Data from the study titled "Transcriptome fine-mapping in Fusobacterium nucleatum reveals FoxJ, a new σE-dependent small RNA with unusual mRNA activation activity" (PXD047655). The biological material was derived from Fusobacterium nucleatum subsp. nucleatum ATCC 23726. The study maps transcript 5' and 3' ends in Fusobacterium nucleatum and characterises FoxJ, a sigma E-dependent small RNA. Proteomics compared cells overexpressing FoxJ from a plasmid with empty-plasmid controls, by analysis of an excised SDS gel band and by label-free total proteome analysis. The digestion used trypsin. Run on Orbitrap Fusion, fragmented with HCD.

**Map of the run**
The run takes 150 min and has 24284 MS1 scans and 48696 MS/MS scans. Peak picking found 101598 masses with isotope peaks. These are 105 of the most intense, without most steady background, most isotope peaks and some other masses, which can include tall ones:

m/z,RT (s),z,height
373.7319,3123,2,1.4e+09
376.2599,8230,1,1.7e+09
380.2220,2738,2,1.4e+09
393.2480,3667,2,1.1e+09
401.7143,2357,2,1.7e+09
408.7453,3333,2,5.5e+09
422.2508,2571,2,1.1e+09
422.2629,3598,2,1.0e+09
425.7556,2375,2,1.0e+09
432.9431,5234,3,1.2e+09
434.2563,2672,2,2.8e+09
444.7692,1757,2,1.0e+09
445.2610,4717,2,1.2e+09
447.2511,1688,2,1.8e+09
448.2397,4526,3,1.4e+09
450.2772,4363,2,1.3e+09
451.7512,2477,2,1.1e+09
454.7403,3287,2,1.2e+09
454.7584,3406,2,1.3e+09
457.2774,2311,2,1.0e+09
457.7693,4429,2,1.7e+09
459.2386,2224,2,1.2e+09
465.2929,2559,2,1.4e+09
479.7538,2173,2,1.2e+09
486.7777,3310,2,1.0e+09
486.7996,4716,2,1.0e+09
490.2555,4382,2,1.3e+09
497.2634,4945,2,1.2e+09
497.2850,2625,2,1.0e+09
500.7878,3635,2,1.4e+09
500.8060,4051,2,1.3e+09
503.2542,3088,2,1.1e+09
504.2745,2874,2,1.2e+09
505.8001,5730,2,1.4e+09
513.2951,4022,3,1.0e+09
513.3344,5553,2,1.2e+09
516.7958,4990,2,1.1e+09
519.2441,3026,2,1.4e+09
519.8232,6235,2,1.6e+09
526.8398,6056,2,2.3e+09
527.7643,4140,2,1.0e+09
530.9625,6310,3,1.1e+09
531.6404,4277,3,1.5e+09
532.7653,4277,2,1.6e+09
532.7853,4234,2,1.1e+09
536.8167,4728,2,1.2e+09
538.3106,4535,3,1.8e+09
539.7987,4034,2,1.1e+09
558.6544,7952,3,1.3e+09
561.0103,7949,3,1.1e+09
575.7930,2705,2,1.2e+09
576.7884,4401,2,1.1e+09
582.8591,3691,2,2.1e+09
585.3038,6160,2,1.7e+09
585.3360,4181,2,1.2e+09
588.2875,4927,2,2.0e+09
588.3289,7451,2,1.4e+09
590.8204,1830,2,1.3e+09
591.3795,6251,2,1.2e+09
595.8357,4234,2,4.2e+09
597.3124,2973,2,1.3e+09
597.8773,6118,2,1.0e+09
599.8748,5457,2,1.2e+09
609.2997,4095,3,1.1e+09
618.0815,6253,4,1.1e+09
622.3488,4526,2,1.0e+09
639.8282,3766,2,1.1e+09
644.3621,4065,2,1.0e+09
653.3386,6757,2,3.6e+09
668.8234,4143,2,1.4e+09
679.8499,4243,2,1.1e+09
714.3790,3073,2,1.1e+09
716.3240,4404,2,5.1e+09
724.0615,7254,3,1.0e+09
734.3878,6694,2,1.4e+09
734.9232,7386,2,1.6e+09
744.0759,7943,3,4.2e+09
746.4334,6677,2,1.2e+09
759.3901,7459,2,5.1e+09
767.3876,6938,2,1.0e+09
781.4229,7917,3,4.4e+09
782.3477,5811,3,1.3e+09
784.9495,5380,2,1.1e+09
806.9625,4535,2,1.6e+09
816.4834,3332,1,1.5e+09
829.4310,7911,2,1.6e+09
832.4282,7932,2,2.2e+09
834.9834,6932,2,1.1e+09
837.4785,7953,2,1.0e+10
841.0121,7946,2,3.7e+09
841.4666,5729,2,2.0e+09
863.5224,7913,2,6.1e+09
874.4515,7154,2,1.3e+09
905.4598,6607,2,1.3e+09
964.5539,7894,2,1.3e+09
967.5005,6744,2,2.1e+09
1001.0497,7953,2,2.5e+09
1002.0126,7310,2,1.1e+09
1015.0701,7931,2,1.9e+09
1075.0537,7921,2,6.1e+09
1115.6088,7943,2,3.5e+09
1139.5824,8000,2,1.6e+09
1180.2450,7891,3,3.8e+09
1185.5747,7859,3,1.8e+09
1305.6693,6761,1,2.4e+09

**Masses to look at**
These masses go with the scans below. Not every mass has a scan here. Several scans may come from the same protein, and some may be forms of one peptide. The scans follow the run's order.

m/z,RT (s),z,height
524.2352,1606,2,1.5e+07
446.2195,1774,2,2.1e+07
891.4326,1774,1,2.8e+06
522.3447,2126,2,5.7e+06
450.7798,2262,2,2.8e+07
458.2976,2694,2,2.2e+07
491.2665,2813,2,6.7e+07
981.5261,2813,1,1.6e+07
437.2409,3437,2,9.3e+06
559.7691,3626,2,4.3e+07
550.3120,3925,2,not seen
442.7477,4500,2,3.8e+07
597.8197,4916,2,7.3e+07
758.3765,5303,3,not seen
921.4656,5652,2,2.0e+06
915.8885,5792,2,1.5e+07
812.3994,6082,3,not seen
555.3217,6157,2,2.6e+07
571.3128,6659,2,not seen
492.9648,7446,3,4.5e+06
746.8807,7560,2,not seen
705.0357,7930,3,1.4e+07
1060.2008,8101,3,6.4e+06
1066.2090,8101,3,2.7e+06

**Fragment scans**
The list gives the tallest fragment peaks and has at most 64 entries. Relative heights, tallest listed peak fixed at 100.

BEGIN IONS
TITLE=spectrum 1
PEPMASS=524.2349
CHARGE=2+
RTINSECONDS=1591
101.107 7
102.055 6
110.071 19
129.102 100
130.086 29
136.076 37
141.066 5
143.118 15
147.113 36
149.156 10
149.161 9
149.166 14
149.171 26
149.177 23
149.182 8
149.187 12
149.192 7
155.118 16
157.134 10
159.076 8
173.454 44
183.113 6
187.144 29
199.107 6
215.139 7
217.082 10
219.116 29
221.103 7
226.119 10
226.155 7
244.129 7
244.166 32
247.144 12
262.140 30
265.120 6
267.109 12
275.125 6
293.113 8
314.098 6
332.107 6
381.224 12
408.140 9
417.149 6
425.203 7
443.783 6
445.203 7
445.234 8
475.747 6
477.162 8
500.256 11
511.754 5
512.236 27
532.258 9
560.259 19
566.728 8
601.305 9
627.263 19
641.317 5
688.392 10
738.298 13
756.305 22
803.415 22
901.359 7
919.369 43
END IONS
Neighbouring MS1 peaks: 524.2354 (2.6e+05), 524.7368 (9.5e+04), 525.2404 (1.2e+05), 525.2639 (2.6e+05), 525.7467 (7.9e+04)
Peptide candidates:
1. KYEDSYDK: secure
Protein: Probable cytosol aminopeptidase (pepA, Q8RHT8)
Ion assignments:
  129.102 y1-H2O
  919.369 y7
  136.076 imm(Y)
  147.113 y1
  262.140 y2
  130.086 y1-NH3
  512.236 y4
  756.305 y6
  627.263 y5
  738.298 y6-H2O
  408.140 int. YED
  425.203 y3
  101.107 a1
  244.129 y2-H2O
  901.359 b7
  102.055 imm(E)
  332.107 int. EDS
  314.098 int. EDS-H2O

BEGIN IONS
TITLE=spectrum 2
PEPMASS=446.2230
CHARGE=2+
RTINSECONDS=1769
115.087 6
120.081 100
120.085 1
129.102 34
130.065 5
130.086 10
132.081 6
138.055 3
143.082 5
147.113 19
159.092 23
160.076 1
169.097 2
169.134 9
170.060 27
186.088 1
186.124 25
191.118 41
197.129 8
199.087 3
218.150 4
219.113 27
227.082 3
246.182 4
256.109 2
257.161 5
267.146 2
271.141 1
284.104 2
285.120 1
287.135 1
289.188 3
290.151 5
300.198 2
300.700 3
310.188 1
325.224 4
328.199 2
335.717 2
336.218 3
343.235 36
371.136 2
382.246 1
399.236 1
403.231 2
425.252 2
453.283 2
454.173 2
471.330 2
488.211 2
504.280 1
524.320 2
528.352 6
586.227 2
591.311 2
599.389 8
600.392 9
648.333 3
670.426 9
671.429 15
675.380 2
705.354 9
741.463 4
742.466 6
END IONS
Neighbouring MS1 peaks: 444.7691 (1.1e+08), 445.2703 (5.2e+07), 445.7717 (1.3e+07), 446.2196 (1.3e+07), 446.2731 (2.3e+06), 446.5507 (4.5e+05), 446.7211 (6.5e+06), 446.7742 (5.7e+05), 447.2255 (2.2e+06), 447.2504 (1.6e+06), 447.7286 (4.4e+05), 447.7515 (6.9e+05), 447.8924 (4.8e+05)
Peptide candidates:
1. WGGSTNAAK: probable
Protein: Probable cytosol aminopeptidase (pepA, Q8RHT8)
Ion assignments:
  129.102 y1-H2O
  159.092 imm(W)
  147.113 y1
  130.086 y1-NH3
  705.354 y8
  218.150 y2
  289.188 y3
  648.333 y7
  403.231 y4
  586.227 b6-NH3
  591.311 y6
  504.280 y5
Likely interfering peptide: FAAAGKPVK (2+), giving b2 219.113, y2 246.182, b3 290.151, y3 343.235, y4 471.330, y5 528.352, y6 599.389, y7 670.426, y8 741.463

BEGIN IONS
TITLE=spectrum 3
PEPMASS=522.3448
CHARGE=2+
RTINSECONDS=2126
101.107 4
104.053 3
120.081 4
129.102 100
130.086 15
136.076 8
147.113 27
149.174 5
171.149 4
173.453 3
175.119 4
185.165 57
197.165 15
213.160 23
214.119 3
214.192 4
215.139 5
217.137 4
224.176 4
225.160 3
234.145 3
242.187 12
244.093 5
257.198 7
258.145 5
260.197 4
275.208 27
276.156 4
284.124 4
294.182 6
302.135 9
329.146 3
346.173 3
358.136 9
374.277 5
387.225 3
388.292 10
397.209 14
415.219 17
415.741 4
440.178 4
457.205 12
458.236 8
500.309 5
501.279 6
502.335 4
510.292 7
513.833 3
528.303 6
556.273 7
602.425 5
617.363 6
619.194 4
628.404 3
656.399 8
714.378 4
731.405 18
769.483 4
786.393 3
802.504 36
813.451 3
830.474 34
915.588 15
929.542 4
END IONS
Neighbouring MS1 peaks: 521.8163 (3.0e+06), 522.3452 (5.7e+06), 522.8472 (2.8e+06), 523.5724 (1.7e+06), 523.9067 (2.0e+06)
Peptide candidates:
1. KIAETIIKK: uncertain
2. KLAETIIKK: uncertain
Protein: Probable cytosol aminopeptidase (pepA, Q8RHT8)
Ion assignments for the leading candidate:
  129.102 y1-H2O
  802.504 y7
  275.208 y2
  147.113 y1
  415.219 int. IAET
  915.588 y8
  130.086 y1-NH3
  242.187 b2
  388.292 y3
  302.135 int. AET
  656.399 b6
  257.198 y2-H2O
  602.425 y5
  284.124 int. AET-H2O
  769.483 b7
  101.107 a1
  214.192 a2
  224.176 b2-H2O
  513.833 prec-NH3++
  628.404 a6
  225.160 b2-NH3

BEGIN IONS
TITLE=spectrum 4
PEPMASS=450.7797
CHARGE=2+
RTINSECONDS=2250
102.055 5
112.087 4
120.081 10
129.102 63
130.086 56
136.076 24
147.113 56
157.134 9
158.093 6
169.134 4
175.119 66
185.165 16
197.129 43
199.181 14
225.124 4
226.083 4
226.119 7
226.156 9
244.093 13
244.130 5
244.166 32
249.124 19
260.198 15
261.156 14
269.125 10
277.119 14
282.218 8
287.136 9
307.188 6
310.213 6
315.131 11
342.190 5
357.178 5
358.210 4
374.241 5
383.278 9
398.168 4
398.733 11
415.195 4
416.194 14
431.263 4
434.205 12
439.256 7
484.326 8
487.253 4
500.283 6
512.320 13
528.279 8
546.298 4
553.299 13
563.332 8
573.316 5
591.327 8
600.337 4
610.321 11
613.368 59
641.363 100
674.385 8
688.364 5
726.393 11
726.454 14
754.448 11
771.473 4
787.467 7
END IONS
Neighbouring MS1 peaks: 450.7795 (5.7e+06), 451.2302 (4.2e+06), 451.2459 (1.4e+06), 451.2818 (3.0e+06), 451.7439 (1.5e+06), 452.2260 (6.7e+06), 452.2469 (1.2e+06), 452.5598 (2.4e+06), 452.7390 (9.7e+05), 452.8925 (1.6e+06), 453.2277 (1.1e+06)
Peptide candidates:
1. LIREEIK: secure
Protein: TetR family transcriptional regulator (HMPREF0397_0081, D5RA46)
Ion assignments:
  641.363 b5
  129.102 y1-H2O
  613.368 a5
  147.113 y1
  130.086 y1-NH3
  260.198 y2
  199.181 a2
  726.454 a6
  512.320 b4
  754.448 b6
  383.278 b3
  484.326 a4
  528.279 int. IREE
  674.385 y5
  787.467 y6
  102.055 imm(E)
  112.087 imm(R-NH3)
  415.195 int. REE

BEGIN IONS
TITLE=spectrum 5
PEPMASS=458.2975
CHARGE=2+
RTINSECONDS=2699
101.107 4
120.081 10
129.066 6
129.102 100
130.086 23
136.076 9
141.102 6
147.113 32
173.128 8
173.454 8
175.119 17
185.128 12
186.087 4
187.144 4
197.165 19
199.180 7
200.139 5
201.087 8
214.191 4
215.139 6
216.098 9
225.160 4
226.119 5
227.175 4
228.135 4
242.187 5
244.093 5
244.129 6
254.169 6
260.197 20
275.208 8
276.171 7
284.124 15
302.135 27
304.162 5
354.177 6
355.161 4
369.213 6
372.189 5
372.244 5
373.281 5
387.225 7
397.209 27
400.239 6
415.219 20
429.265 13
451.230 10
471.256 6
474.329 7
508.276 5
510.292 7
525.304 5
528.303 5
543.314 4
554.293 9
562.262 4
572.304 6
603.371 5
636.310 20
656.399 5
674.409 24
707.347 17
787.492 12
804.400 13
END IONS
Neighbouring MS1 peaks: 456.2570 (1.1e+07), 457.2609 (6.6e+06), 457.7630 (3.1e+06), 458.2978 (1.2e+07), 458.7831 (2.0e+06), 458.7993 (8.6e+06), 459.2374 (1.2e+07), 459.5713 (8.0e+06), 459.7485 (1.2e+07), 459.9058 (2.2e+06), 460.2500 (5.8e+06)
Peptide candidates:
1. KIAETIIK: uncertain
2. KLAETIIK: uncertain
Protein: Probable cytosol aminopeptidase (pepA, Q8RHT8)
Ion assignments for the leading candidate:
  129.102 y1-H2O
  147.113 y1
  302.135 int. AET
  674.409 y6
  130.086 y1-NH3
  415.219 int. IAET
  260.197 y2
  284.124 int. AET-H2O
  787.492 y7
  474.329 y4
  242.187 b2
  373.281 y3
  656.399 b6
  525.304 b5-H2O
  603.371 y5
  214.191 a2
  101.107 a1
  543.314 b5
  225.160 b2-NH3

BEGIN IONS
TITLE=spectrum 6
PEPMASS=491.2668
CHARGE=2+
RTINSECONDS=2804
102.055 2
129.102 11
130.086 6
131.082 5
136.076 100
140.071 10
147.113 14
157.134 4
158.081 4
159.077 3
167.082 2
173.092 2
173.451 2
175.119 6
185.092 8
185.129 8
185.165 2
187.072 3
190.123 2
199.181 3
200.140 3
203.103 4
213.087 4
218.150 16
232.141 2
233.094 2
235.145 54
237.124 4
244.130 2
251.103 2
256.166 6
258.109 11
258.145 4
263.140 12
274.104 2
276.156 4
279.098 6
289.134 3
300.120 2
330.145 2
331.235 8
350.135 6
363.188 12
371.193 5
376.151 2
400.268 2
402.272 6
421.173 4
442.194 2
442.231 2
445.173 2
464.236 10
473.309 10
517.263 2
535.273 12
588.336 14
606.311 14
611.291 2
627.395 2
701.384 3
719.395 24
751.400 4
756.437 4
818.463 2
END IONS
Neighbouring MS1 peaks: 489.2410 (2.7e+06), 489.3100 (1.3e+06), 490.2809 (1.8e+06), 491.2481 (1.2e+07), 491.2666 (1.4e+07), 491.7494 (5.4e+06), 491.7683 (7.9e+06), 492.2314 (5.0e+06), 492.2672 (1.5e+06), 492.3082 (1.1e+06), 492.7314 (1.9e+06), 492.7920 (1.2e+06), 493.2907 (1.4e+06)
Peptide candidates:
1. YVLAATSEK: secure
Protein: Probable cytosol aminopeptidase (pepA, Q8RHT8)
Ion assignments:
  136.076 imm(Y)
  235.145 a2
  719.395 y7
  147.113 y1
  606.311 y6
  363.188 y3
  263.140 b2
  535.273 y5
  129.102 y1-H2O
  464.236 y4
  185.129 int. LA
  256.166 int. LAA
  130.086 y1-NH3
  258.145 y2-H2O
  276.156 y2
  157.134 int. LA-CO
  701.384 y7-H2O
  517.263 y5-H2O
  102.055 imm(E)
  818.463 y8
  173.092 int. AT
  244.130 int. AAT
Likely interfering peptide: ETYDAALAK (2+), giving y2 218.150, y3 331.235, y4 402.272, y5 473.309, y6 588.336, y7 751.400

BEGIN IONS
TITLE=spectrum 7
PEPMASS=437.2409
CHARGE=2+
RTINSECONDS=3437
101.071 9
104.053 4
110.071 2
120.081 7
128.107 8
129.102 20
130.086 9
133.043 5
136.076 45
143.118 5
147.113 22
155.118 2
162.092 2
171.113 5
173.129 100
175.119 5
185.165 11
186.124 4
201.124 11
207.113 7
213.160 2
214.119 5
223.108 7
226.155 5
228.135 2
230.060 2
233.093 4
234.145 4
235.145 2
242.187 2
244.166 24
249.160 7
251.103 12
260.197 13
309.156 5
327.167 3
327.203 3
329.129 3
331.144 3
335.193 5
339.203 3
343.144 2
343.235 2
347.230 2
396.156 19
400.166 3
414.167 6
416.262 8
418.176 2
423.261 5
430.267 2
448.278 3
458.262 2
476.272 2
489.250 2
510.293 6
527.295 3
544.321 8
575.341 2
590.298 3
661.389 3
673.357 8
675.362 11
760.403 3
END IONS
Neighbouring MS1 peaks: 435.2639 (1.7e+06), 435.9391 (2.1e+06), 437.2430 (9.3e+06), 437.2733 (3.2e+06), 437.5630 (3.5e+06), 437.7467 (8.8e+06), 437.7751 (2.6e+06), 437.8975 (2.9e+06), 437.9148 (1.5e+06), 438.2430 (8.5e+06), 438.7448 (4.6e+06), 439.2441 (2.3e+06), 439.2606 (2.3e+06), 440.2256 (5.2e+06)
Peptide candidates:
1. TVYSYIK: secure
Protein: Probable cytosol aminopeptidase (pepA, Q8RHT8)
Ion assignments:
  173.129 a2
  136.076 imm(Y)
  147.113 y1
  129.102 y1-H2O
  396.156 int. YSY-H2O
  260.197 y2
  251.103 int. YS
  201.124 b2
  130.086 y1-NH3
  673.357 y5
  223.108 int. YS-CO
  510.293 y4
  414.167 int. YSY
  423.261 y3
  233.093 int. YS-H2O
  242.187 y2-H2O
Likely interfering peptide: VINVLTSK (2+), giving b2 213.160, y2 234.145, b3 327.203, y3 335.193, y4 448.278, y6 661.389

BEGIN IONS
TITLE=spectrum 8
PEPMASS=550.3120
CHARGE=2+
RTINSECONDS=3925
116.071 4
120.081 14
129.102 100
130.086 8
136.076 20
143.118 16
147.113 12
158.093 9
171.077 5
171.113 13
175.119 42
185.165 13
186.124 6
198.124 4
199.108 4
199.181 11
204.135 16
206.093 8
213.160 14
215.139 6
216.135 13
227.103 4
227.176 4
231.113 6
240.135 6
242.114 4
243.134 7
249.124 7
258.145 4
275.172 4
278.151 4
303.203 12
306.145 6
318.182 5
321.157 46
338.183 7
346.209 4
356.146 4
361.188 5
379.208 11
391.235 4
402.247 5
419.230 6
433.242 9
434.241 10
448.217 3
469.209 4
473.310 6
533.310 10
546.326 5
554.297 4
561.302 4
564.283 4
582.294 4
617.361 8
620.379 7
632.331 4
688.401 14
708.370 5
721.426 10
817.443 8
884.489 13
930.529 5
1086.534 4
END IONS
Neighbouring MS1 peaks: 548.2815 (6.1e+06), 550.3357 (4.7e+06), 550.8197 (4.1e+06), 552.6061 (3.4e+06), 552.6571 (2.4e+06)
Peptide candidates:
1. SKYTFGLVGK: secure
Protein: Probable cytosol aminopeptidase (pepA, Q8RHT8)
Ion assignments:
  129.102 y1-H2O
  136.076 imm(Y)
  204.135 y2
  120.081 imm(F)
  884.489 y8
  216.135 b2
  303.203 y3
  147.113 y1
  721.426 y7
  130.086 y1-NH3
  620.379 y6
  186.124 y2-H2O
  419.230 int. TFGL
  306.145 int. TFG
  473.310 y5
  361.188 b3-H2O
  318.182 int. FGL
  199.108 b2-NH3
  198.124 b2-H2O
  469.209 int. YTFG
Likely interfering peptide: AVLEAAISAGAK (2+), giving b2 171.113, y3 275.172, y4 346.209, y5 433.242, y6 546.326, y7 617.361, y8 688.401, y9 817.443, y10 930.529

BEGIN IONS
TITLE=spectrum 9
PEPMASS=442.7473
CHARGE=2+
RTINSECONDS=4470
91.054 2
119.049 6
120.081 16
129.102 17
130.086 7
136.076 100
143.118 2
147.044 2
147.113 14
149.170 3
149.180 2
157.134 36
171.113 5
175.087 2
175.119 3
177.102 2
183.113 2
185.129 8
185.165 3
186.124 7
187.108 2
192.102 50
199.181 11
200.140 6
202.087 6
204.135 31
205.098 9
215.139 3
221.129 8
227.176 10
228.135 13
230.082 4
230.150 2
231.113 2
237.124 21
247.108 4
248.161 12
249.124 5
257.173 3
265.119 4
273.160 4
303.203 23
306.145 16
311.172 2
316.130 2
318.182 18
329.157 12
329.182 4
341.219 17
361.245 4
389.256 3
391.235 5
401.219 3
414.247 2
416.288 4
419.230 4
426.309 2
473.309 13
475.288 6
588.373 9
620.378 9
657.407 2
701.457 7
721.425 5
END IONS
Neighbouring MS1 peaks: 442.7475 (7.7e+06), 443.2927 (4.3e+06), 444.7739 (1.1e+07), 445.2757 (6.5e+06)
Compared with scan 8, this peptide measures about 215.13 Da lighter. The peaks in common include that scan's y1, y2, y3, y5, y6 and y7.
Peptide candidates:
1. YTFGLVGK: secure
Protein: Probable cytosol aminopeptidase (pepA, Q8RHT8)
Ion assignments:
  136.076 imm(Y)
  204.135 y2
  303.203 y3
  237.124 a2
  318.182 int. FGL
  129.102 y1-H2O
  306.145 int. TFG
  120.081 imm(F)
  147.113 y1
  473.309 y5
  205.098 int. FG
  620.378 y6
  221.129 int. TF-CO
  130.086 y1-NH3
  186.124 y2-H2O
  249.124 int. TF
  721.425 y7
  171.113 int. GL
  247.108 b2-H2O
  419.230 int. TFGL
  265.119 b2
  416.288 y4
  143.118 int. GL-CO
  231.113 int. TF-H2O
  187.108 y2-NH3
  177.102 int. FG-CO

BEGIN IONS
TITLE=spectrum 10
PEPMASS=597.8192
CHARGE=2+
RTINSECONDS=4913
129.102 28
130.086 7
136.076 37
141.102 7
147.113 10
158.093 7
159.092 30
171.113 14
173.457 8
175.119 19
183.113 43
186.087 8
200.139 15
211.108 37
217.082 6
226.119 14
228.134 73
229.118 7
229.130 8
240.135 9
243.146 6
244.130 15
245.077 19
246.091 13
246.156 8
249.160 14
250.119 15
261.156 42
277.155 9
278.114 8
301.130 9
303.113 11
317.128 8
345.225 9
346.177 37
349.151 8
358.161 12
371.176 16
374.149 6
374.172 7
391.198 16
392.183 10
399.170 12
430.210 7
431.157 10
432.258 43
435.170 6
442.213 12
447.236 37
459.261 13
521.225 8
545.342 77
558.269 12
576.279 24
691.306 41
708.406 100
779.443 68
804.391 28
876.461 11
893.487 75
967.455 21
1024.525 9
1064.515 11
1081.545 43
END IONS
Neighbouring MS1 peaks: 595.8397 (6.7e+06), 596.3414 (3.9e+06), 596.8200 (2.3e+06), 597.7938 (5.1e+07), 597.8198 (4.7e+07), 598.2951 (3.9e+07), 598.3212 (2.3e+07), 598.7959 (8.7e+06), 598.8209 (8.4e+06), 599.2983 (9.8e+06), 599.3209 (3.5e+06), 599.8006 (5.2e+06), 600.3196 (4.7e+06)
Peptide candidates:
1. LGMNAYLSVAR: secure
Protein: Probable cytosol aminopeptidase (pepA, Q8RHT8)
Ion assignments:
  708.406 y6
  545.342 y5
  893.487 y8
  779.443 y7
  1081.545 y10
  432.258 y4
  136.076 imm(Y)
  175.119 y1
  249.160 int. YL-CO
  171.113 b2
  246.091 int. MN
  399.170 b4-NH3
  1064.515 y10-NH3
  876.461 y8-NH3
  303.113 int. GMN
  277.155 int. YL
  345.225 y3
  1024.525 y9
  229.130 y2-NH3
  349.151 int. NAY
  317.128 int. MNA
  246.156 y2
  186.087 int. NA
  158.093 y1-NH3
  374.149 int. GMNA
Likely interfering peptide: LNYLDEWNK (2+), giving y1 147.113, b2 228.134, y2 261.156, b3 391.198, y3 447.236, y4 576.279, y5 691.306, y6 804.391, y7 967.455

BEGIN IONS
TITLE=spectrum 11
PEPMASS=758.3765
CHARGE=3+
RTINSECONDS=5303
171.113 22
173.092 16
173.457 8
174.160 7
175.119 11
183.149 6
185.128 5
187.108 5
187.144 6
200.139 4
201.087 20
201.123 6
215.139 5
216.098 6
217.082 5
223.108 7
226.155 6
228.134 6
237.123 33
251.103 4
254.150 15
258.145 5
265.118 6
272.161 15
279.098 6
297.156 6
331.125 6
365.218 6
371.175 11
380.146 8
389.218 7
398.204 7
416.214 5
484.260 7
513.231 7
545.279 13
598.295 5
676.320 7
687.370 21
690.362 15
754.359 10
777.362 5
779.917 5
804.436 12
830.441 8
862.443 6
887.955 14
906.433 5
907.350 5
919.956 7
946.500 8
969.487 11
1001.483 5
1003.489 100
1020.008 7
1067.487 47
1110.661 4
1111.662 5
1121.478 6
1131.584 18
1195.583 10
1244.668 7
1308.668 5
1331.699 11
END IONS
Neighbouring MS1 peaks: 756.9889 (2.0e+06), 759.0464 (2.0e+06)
Peptide candidates:
1. GLTYDTGGLSLKPTDSM(+15.99)LTMR: uncertain
2. GLTYDTGGLSLKPTDSMLTM(+15.99)R: uncertain
Protein: Probable cytosol aminopeptidase (pepA, Q8RHT8)
Ion assignments for the leading candidate:
  1003.489 y9-CH4SO
  1067.487 y9
  171.113 b2
  1131.584 y10-CH4SO
  690.362 y6-CH4SO
  272.161 b3
  254.150 b3-H2O
  887.955 y17-CH4SO++
  969.487 y18-CH4SO++
  1331.699 y12-CH4SO
  175.119 y1
  754.359 y6
  1195.583 y10
  830.441 y16-CH4SO++
  380.146 int. TYD
  1244.668 y11-CH4SO
  919.956 y17++
  228.134 int. GGL
  331.125 int. DTGG
  216.098 int. TGG
  862.443 y16++
  1308.668 y11
  906.433 y8-CH4SO
  1001.483 y18++
  258.145 int. GLS
  598.295 y10++

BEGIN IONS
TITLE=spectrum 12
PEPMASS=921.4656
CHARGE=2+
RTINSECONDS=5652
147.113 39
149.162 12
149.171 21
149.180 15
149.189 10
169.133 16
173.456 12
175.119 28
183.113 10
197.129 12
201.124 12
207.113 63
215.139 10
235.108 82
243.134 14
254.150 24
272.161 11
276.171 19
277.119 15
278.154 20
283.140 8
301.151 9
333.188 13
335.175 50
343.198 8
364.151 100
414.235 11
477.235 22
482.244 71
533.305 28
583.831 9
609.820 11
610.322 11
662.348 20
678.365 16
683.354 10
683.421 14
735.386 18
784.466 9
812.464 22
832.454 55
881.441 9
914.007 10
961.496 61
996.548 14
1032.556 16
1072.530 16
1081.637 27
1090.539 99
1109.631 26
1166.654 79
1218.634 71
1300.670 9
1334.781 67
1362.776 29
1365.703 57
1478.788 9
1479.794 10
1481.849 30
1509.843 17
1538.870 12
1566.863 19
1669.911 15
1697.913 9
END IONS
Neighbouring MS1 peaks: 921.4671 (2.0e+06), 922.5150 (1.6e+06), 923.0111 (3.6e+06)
Peptide candidates:
1. SFELFKEEGIESISAR: secure
Protein: TetR family transcriptional regulator (HMPREF0397_0081, D5RA46)
Ion assignments:
  364.151 b3
  1090.539 y10
  235.108 b2
  1218.634 y11
  207.113 a2
  961.496 y9
  1365.703 y12
  832.454 y8
  533.305 y5
  175.119 y1
  254.150 int. ISA-H2O
  477.235 b4
  662.348 y6
  276.171 int. FK
  1072.530 y10-H2O
  277.119 int. FE
  243.134 int. EL
  333.188 y3
  201.124 int. SI
  272.161 int. ISA
  610.322 y11++ isotope
  609.820 y11++
  215.139 int. EL-CO
  183.113 int. SI-H2O
  1479.794 y13 isotope
  683.354 y12++
  881.441 b7
  1478.788 y13

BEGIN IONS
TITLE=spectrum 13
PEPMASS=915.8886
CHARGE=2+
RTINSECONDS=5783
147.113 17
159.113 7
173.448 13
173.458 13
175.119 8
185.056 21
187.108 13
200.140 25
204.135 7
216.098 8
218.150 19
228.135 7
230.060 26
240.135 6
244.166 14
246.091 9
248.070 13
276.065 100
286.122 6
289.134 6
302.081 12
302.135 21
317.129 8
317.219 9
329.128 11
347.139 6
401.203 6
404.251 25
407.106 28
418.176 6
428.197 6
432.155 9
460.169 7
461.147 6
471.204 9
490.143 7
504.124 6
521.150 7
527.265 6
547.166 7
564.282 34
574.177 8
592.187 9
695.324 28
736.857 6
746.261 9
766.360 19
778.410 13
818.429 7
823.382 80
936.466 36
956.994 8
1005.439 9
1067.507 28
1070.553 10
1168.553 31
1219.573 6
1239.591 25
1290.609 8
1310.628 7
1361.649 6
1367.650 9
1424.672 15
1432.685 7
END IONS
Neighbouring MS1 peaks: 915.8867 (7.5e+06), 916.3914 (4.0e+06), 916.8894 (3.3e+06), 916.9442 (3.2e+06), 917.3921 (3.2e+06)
Peptide candidates:
1. C(+57.02)DMGGAATMIGAMC(+57.02)SVAK: secure
Protein: Probable cytosol aminopeptidase (pepA, Q8RHT8)
Ion assignments:
  276.065 b2
  823.382 y8
  936.466 y9
  564.282 y5
  1168.553 y11
  695.324 y6
  1067.507 y10
  407.106 b3
  404.251 y4
  1239.591 y12
  200.140 y2-H2O
  766.360 y7
  218.150 y2
  147.113 y1
  1424.672 y15
  187.108 int. SV
  248.070 a2
  329.128 int. C(+57.02)SV-H2O
  246.091 int. MGG
  1367.650 y14
  317.219 y3
  746.261 b8-H2O
  592.187 b6
  574.177 b6-H2O
  317.129 int. MGGA
  159.113 int. SV-CO
  1310.628 y13
  521.150 b5
  418.176 int. C(+57.02)SVA
  347.139 int. C(+57.02)SV

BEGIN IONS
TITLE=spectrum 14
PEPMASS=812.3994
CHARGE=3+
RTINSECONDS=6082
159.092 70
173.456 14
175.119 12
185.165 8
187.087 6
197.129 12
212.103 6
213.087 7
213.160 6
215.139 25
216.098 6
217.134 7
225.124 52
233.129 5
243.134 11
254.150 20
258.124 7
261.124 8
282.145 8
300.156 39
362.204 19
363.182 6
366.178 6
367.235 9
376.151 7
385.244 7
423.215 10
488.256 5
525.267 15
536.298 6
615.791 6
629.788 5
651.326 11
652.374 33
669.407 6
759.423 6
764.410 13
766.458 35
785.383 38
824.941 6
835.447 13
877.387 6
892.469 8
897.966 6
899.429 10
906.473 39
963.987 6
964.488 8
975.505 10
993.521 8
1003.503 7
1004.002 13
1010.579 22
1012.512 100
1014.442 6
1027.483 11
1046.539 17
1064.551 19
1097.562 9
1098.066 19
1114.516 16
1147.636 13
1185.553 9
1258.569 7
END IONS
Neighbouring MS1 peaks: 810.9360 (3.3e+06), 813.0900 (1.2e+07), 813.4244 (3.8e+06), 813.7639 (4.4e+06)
Peptide candidates:
1. WVHLDIAGTAWASGANPYYSQK: secure
Protein: Probable cytosol aminopeptidase (pepA, Q8RHT8)
Ion assignments:
  159.092 imm(W)
  785.383 y6
  1064.551 b10
  362.204 y3
  1046.539 b10-H2O
  1114.516 y10
  525.267 y4
  764.410 b6
  835.447 b7
  651.326 b5
  1027.483 y9
  975.505 b9-H2O
  899.429 y7
  423.215 b3
  1185.553 y11
  993.521 b9
  892.469 b8
  366.178 int. HLD
  216.098 int. ASG
  536.298 b4
  488.256 b9-H2O++
Likely interfering peptide: ELGIPDYMVDRHPFPGPGLGIR (3+), giving y1 175.119, b2 243.134, b3 300.156, y7 669.407, y8 766.458, y10 1010.579, y11 1147.636

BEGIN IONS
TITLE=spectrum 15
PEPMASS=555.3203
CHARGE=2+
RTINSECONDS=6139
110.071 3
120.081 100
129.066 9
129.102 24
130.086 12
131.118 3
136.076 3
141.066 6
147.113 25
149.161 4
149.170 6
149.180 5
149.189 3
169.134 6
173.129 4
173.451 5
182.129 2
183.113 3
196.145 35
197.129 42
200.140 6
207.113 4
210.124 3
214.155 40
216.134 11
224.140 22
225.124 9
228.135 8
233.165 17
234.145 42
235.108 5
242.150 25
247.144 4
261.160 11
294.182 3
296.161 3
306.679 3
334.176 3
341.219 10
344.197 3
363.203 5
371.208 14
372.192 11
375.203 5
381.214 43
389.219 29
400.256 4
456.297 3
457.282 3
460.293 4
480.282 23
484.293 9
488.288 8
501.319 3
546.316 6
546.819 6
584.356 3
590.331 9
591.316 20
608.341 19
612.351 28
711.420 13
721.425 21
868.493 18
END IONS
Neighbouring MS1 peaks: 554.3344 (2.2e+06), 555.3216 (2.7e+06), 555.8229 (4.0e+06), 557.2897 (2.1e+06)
Peptide candidates:
1. QLFLQVFSK: secure
Protein: TetR family transcriptional regulator (HMPREF0397_0081, D5RA46)
Ion assignments:
  120.081 imm(F)
  381.214 y3
  234.145 y2
  214.155 a2
  389.219 b3
  612.351 b5-H2O
  242.150 b2
  147.113 y1
  129.102 y1-H2O
  480.282 y4
  224.140 b2-H2O
  721.425 y6
  591.316 y5-NH3
  608.341 y5
  868.493 y7
  233.165 int. LF-CO
  371.208 b3-H2O
  711.420 b6-H2O
  130.086 y1-NH3
  372.192 b3-NH3
  261.160 int. LF
  216.134 y2-H2O
  341.219 int. LQV
  590.331 y5-H2O
  484.293 b4-H2O
  225.124 b2-NH3
  228.135 int. QV
  488.288 int. FLQV
  546.819 prec-H2O++ isotope
  546.316 prec-H2O++
  200.140 int. QV-CO
  235.108 int. FS
  363.203 y3-H2O
  375.203 int. QVF
  247.144 int. VF
  207.113 int. FS-CO
  334.176 int. VFS
  296.161 y5-NH3++

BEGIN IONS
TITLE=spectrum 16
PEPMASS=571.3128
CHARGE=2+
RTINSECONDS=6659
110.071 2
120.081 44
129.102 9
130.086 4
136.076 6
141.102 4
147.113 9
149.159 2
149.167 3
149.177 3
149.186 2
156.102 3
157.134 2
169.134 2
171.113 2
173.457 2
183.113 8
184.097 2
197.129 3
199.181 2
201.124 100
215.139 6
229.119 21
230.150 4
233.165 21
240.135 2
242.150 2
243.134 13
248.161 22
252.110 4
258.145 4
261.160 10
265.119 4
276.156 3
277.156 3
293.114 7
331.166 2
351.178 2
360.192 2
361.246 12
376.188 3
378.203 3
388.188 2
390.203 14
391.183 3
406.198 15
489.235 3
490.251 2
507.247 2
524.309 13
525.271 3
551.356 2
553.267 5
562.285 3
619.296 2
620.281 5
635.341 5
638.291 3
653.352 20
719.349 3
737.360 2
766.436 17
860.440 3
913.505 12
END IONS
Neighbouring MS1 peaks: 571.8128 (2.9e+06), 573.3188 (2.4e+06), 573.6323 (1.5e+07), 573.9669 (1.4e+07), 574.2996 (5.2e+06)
Peptide candidates:
1. DLFIEYLTK: secure
Protein: TetR family transcriptional regulator (HMPREF0397_0081, D5RA46)
Ion assignments:
  201.124 a2
  120.081 imm(F)
  248.161 y2
  233.165 int. LF-CO
  229.119 b2
  653.352 y5
  766.436 y6
  406.198 int. IEY
  390.203 int. FIE
  243.134 int. IE
  524.309 y4
  913.505 y7
  361.246 y3
  261.160 int. LF
  147.113 y1
  129.102 y1-H2O
  293.114 int. EY
  215.139 int. LT
  136.076 imm(Y)
  553.267 int. FIEY
  635.341 y5-H2O
  265.119 int. EY-CO
  230.150 y2-H2O
  130.086 y1-NH3
  376.188 b3
  277.156 int. YL
  378.203 int. YLT
  197.129 int. LT-H2O
  388.188 int. IEY-H2O
  507.247 int. EYLT
  360.192 int. YLT-H2O

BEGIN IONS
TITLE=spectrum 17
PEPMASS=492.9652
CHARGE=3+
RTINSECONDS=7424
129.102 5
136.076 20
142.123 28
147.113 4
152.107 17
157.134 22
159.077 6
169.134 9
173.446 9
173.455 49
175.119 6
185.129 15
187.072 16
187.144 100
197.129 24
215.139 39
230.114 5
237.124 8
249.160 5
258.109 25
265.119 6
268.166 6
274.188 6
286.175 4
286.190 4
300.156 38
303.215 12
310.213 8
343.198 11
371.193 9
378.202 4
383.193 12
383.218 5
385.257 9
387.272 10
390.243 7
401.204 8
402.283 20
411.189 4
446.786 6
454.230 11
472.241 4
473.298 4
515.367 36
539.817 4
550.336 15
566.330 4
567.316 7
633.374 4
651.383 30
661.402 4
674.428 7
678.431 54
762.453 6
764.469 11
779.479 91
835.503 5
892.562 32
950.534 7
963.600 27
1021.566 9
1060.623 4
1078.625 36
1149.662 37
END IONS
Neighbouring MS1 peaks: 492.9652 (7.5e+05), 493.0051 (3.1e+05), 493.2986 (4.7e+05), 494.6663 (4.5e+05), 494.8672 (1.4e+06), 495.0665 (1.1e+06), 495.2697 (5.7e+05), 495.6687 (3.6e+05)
Peptide candidates:
1. LTLADALTYIVRK: secure
Protein: Probable cytosol aminopeptidase (pepA, Q8RHT8)
Ion assignments:
  187.144 a2
  779.479 y6
  678.431 y5
  215.139 b2
  300.156 int. LAD
  1149.662 y10
  515.367 y4
  1078.625 y9
  892.562 y7
  963.600 y8
  258.109 int. ADA
  197.129 b2-H2O
  157.134 int. LA-CO
  136.076 imm(Y)
  402.283 y3
  187.072 int. AD
  185.129 int. LA
  303.215 y2
  371.193 int. LADA
  385.257 y3-NH3
  401.204 int. TLAD
  237.124 int. TY-CO
  310.213 b3-H2O
  567.316 b6-H2O
  390.243 y6++
  159.077 int. AD-CO
  268.166 int. TLA-H2O
  762.453 y6-NH3
  265.119 int. TY
  446.786 y7++
  129.102 y1-H2O
  286.175 int. TLA
  566.330 y10-H2O++
  147.113 y1
  473.298 y8-H2O++
  286.190 y2-NH3
  1060.623 y9-H2O
  661.402 y5-NH3
  378.202 int. LTY
  539.817 y9++

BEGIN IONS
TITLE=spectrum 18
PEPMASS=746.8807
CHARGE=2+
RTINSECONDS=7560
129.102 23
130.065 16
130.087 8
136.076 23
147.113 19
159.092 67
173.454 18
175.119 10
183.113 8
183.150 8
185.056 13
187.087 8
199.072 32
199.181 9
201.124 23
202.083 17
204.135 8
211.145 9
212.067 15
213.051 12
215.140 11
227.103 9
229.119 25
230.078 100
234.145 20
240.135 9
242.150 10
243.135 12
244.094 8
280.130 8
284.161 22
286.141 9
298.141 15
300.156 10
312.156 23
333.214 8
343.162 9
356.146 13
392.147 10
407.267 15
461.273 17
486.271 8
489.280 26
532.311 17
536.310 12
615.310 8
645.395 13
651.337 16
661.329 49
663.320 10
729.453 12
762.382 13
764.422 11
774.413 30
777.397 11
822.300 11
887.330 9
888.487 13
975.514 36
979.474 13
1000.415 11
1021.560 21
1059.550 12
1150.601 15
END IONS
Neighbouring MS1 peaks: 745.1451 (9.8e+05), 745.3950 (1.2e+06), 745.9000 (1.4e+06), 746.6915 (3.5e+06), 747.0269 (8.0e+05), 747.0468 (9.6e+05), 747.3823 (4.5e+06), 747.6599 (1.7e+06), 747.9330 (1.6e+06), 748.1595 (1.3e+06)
Peptide candidates:
1. DNIEGSLIDEFLK: secure
Protein: TetR family transcriptional regulator (HMPREF0397_0081, D5RA46)
Ion assignments:
  230.078 b2
  129.102 y1-H2O
  1021.560 y9
  147.113 y1
  202.083 a2
  651.337 y5
  212.067 b2-H2O
  1150.601 y10
  407.267 y3
  213.051 b2-NH3
  536.310 y4
  764.422 y6
  392.147 int. DEF
  300.156 int. IEG
  343.162 b3
  130.087 y1-NH3
Likely interfering peptide: YPIFQGAMAWVSGGELAGAVSK (3+), giving y2 234.145, y3 333.214, y5 461.273, y6 532.311, y7 645.395, b7 777.397, y10 888.487, y11 975.514, b9 979.474

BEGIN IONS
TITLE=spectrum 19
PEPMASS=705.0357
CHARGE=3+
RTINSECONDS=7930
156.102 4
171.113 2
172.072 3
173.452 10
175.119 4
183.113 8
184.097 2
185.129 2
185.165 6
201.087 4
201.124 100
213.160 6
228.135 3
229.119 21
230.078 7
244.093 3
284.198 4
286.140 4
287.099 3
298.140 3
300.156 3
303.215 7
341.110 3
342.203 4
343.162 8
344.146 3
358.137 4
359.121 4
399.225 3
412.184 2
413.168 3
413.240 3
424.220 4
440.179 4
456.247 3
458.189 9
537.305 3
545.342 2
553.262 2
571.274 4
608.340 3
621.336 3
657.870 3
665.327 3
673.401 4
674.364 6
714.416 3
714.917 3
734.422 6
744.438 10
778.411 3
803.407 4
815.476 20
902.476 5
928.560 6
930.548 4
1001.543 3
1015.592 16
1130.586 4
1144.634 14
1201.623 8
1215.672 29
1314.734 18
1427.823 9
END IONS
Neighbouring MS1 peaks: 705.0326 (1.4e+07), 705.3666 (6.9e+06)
Peptide candidates:
1. DLDNIDILAEVVEHINYK: secure
Protein: Probable cytosol aminopeptidase (pepA, Q8RHT8)
Ion assignments:
  201.124 a2
  229.119 b2
  458.189 b4
  1201.623 y10
  674.364 y5
  902.476 y7
  1130.586 y9
  342.203 int. IDI
  571.274 b5
  424.220 y3
  803.407 y6
  440.179 b4-H2O
  344.146 b3
  1001.543 y8
  300.156 int. AEV
  537.305 y4
  413.240 int. DILA
  456.247 int. LDNI
  399.225 int. AEVV
  553.262 b5-H2O
Likely interfering peptide: DLNGDAVLVAESIAAQIEKR (3+), giving y1 175.119, y2 303.215, b3 343.162, y4 545.342, y5 673.401, y6 744.438, y7 815.476, y8 928.560, y9 1015.592, y10 1144.634, y11 1215.672, y12 1314.734, y13 1427.823

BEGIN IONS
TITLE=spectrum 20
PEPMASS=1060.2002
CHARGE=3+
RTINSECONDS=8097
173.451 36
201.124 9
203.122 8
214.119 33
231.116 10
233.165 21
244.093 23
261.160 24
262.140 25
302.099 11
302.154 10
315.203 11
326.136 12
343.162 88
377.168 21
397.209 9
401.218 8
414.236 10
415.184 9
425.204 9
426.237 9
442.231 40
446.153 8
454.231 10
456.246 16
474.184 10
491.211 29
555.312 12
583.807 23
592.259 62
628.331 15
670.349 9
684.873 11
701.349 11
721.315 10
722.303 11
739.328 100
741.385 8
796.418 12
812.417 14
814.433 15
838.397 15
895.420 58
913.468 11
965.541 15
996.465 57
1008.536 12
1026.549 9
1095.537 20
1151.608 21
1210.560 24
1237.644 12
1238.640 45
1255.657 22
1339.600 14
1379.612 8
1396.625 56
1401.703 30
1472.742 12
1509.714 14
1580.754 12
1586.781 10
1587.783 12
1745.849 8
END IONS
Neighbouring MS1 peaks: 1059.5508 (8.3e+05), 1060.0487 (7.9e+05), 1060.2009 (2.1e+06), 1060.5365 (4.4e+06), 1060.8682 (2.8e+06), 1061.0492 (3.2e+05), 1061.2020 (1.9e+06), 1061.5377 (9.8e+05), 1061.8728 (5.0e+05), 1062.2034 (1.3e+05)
Peptide candidates:
1. VNEVIDAATLTGAIMVALGEDVTGVFTNDDK: secure
Protein: a variant or close relative of Probable cytosol aminopeptidase (pepA, Q8RHT8)
Ion assignments:
  739.328 y6
  343.162 b3
  592.259 y5
  895.420 y8
  996.465 y9
  1396.625 y13
  1238.640 b13-NH3
  442.231 b4
  214.119 b2
  491.211 y4
  262.140 y2
  1210.560 y11
  244.093 int. NE
  1255.657 b13
  377.168 y3
  1095.537 y10
  456.246 int. NEVI
  838.397 y7
  1339.600 y12
  1509.714 y14
  812.417 b8
  326.136 b3-NH3
  1237.644 b13-H2O
  1008.536 b10-H2O
  1580.754 y15
  555.312 b5
  913.468 b9
  722.303 y6-NH3
  302.099 int. GED
  231.116 int. MV
  474.184 y4-NH3
  414.236 a4
  302.154 int. MVA
  721.315 y6-H2O
  201.124 int. VT
  415.184 int. LGED
  1026.549 b10
  425.204 b4-NH3
  670.349 b6
  446.153 int. TNDD
  741.385 b7
  203.122 int. MV-CO
  1379.612 y13-NH3
Likely interfering peptide: LFISANAYSGESGTIFSVVR (2+), giving b2 261.160, y9 965.541, y11 1151.608, y13 1401.703, y14 1472.742, y15 1586.781, b17 1745.849

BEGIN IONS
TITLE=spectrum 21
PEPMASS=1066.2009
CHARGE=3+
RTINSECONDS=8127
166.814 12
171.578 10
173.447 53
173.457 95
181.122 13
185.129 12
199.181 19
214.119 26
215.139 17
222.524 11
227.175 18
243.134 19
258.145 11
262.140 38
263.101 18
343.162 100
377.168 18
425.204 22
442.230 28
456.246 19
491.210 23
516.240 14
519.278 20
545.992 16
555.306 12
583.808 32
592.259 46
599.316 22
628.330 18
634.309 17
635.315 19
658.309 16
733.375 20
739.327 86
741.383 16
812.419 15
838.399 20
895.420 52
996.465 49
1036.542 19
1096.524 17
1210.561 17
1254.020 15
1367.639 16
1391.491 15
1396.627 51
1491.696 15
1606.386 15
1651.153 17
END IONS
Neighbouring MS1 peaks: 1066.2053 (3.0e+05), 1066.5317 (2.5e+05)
Peptide candidates:
1. VNEVIDAATLTGAIM(+15.99)VALGEDVTGVFTNDDK at M+2: secure
Protein: a variant or close relative of Probable cytosol aminopeptidase (pepA, Q8RHT8)
Ion assignments:
  343.162 b3
  739.327 y6
  895.420 y8
  1396.627 y13
  996.465 y9
  592.259 y5
  262.140 y2
  442.230 b4
  214.119 b2
  491.210 y4
  425.204 b4-NH3
  838.399 y7
  456.246 int. NEVI
  377.168 y3
  1210.561 y11
  215.139 int. TL
  741.383 b7
  1491.696 y14-H2O
  812.419 b8
  185.129 int. AI
  258.145 int. VTG

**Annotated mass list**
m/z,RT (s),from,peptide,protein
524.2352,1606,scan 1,KYEDSYDK,pepA
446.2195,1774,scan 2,WGGSTNAAK,pepA
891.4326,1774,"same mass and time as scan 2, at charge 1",WGGSTNAAK,pepA
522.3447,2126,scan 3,KIAETIIKK (I or L uncertain),pepA
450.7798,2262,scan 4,LIREEIK,TetR family transcriptional regulator (D5RA46)
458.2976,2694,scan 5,KIAETIIK (I or L uncertain),pepA
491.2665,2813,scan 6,YVLAATSEK,pepA
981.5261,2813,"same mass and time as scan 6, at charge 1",YVLAATSEK,pepA
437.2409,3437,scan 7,TVYSYIK,pepA
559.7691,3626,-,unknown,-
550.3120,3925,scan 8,SKYTFGLVGK,pepA
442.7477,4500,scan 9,YTFGLVGK,pepA
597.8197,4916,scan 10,LGMNAYLSVAR,pepA
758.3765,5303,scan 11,GLTYDTGGLSLKPTDSM(+15.99)LTMR (site uncertain),pepA
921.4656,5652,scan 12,SFELFKEEGIESISAR,TetR family transcriptional regulator (D5RA46)
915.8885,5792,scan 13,C(+57.02)DMGGAATMIGAMC(+57.02)SVAK,pepA
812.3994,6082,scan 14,WVHLDIAGTAWASGANPYYSQK,pepA
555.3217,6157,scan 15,QLFLQVFSK,TetR family transcriptional regulator (D5RA46)
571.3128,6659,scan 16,DLFIEYLTK,TetR family transcriptional regulator (D5RA46)
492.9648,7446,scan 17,LTLADALTYIVRK,pepA
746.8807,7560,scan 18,DNIEGSLIDEFLK,TetR family transcriptional regulator (D5RA46)
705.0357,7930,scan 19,DLDNIDILAEVVEHINYK,pepA
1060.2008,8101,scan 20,VNEVIDAATLTGAIMVALGEDVTGVFTNDDK,a variant or close relative of pepA
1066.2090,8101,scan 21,VNEVIDAATLTGAIM(+15.99)VALGEDVTGVFTNDDK at M+2,a variant or close relative of pepA

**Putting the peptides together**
- Scans 1, 2, 3, 5, 6, 7, 8, 9, 10, 11, 13, 14, 17, 19, 20 and 21: 15 peptides of Probable cytosol aminopeptidase (pepA, Q8RHT8) or of its close relatives.
- Scans 4, 12, 15, 16 and 18: 5 peptides of TetR family transcriptional regulator (HMPREF0397_0081, D5RA46). These scans cover residues 16-31, 64-72 and 95-123 of its 188 residues.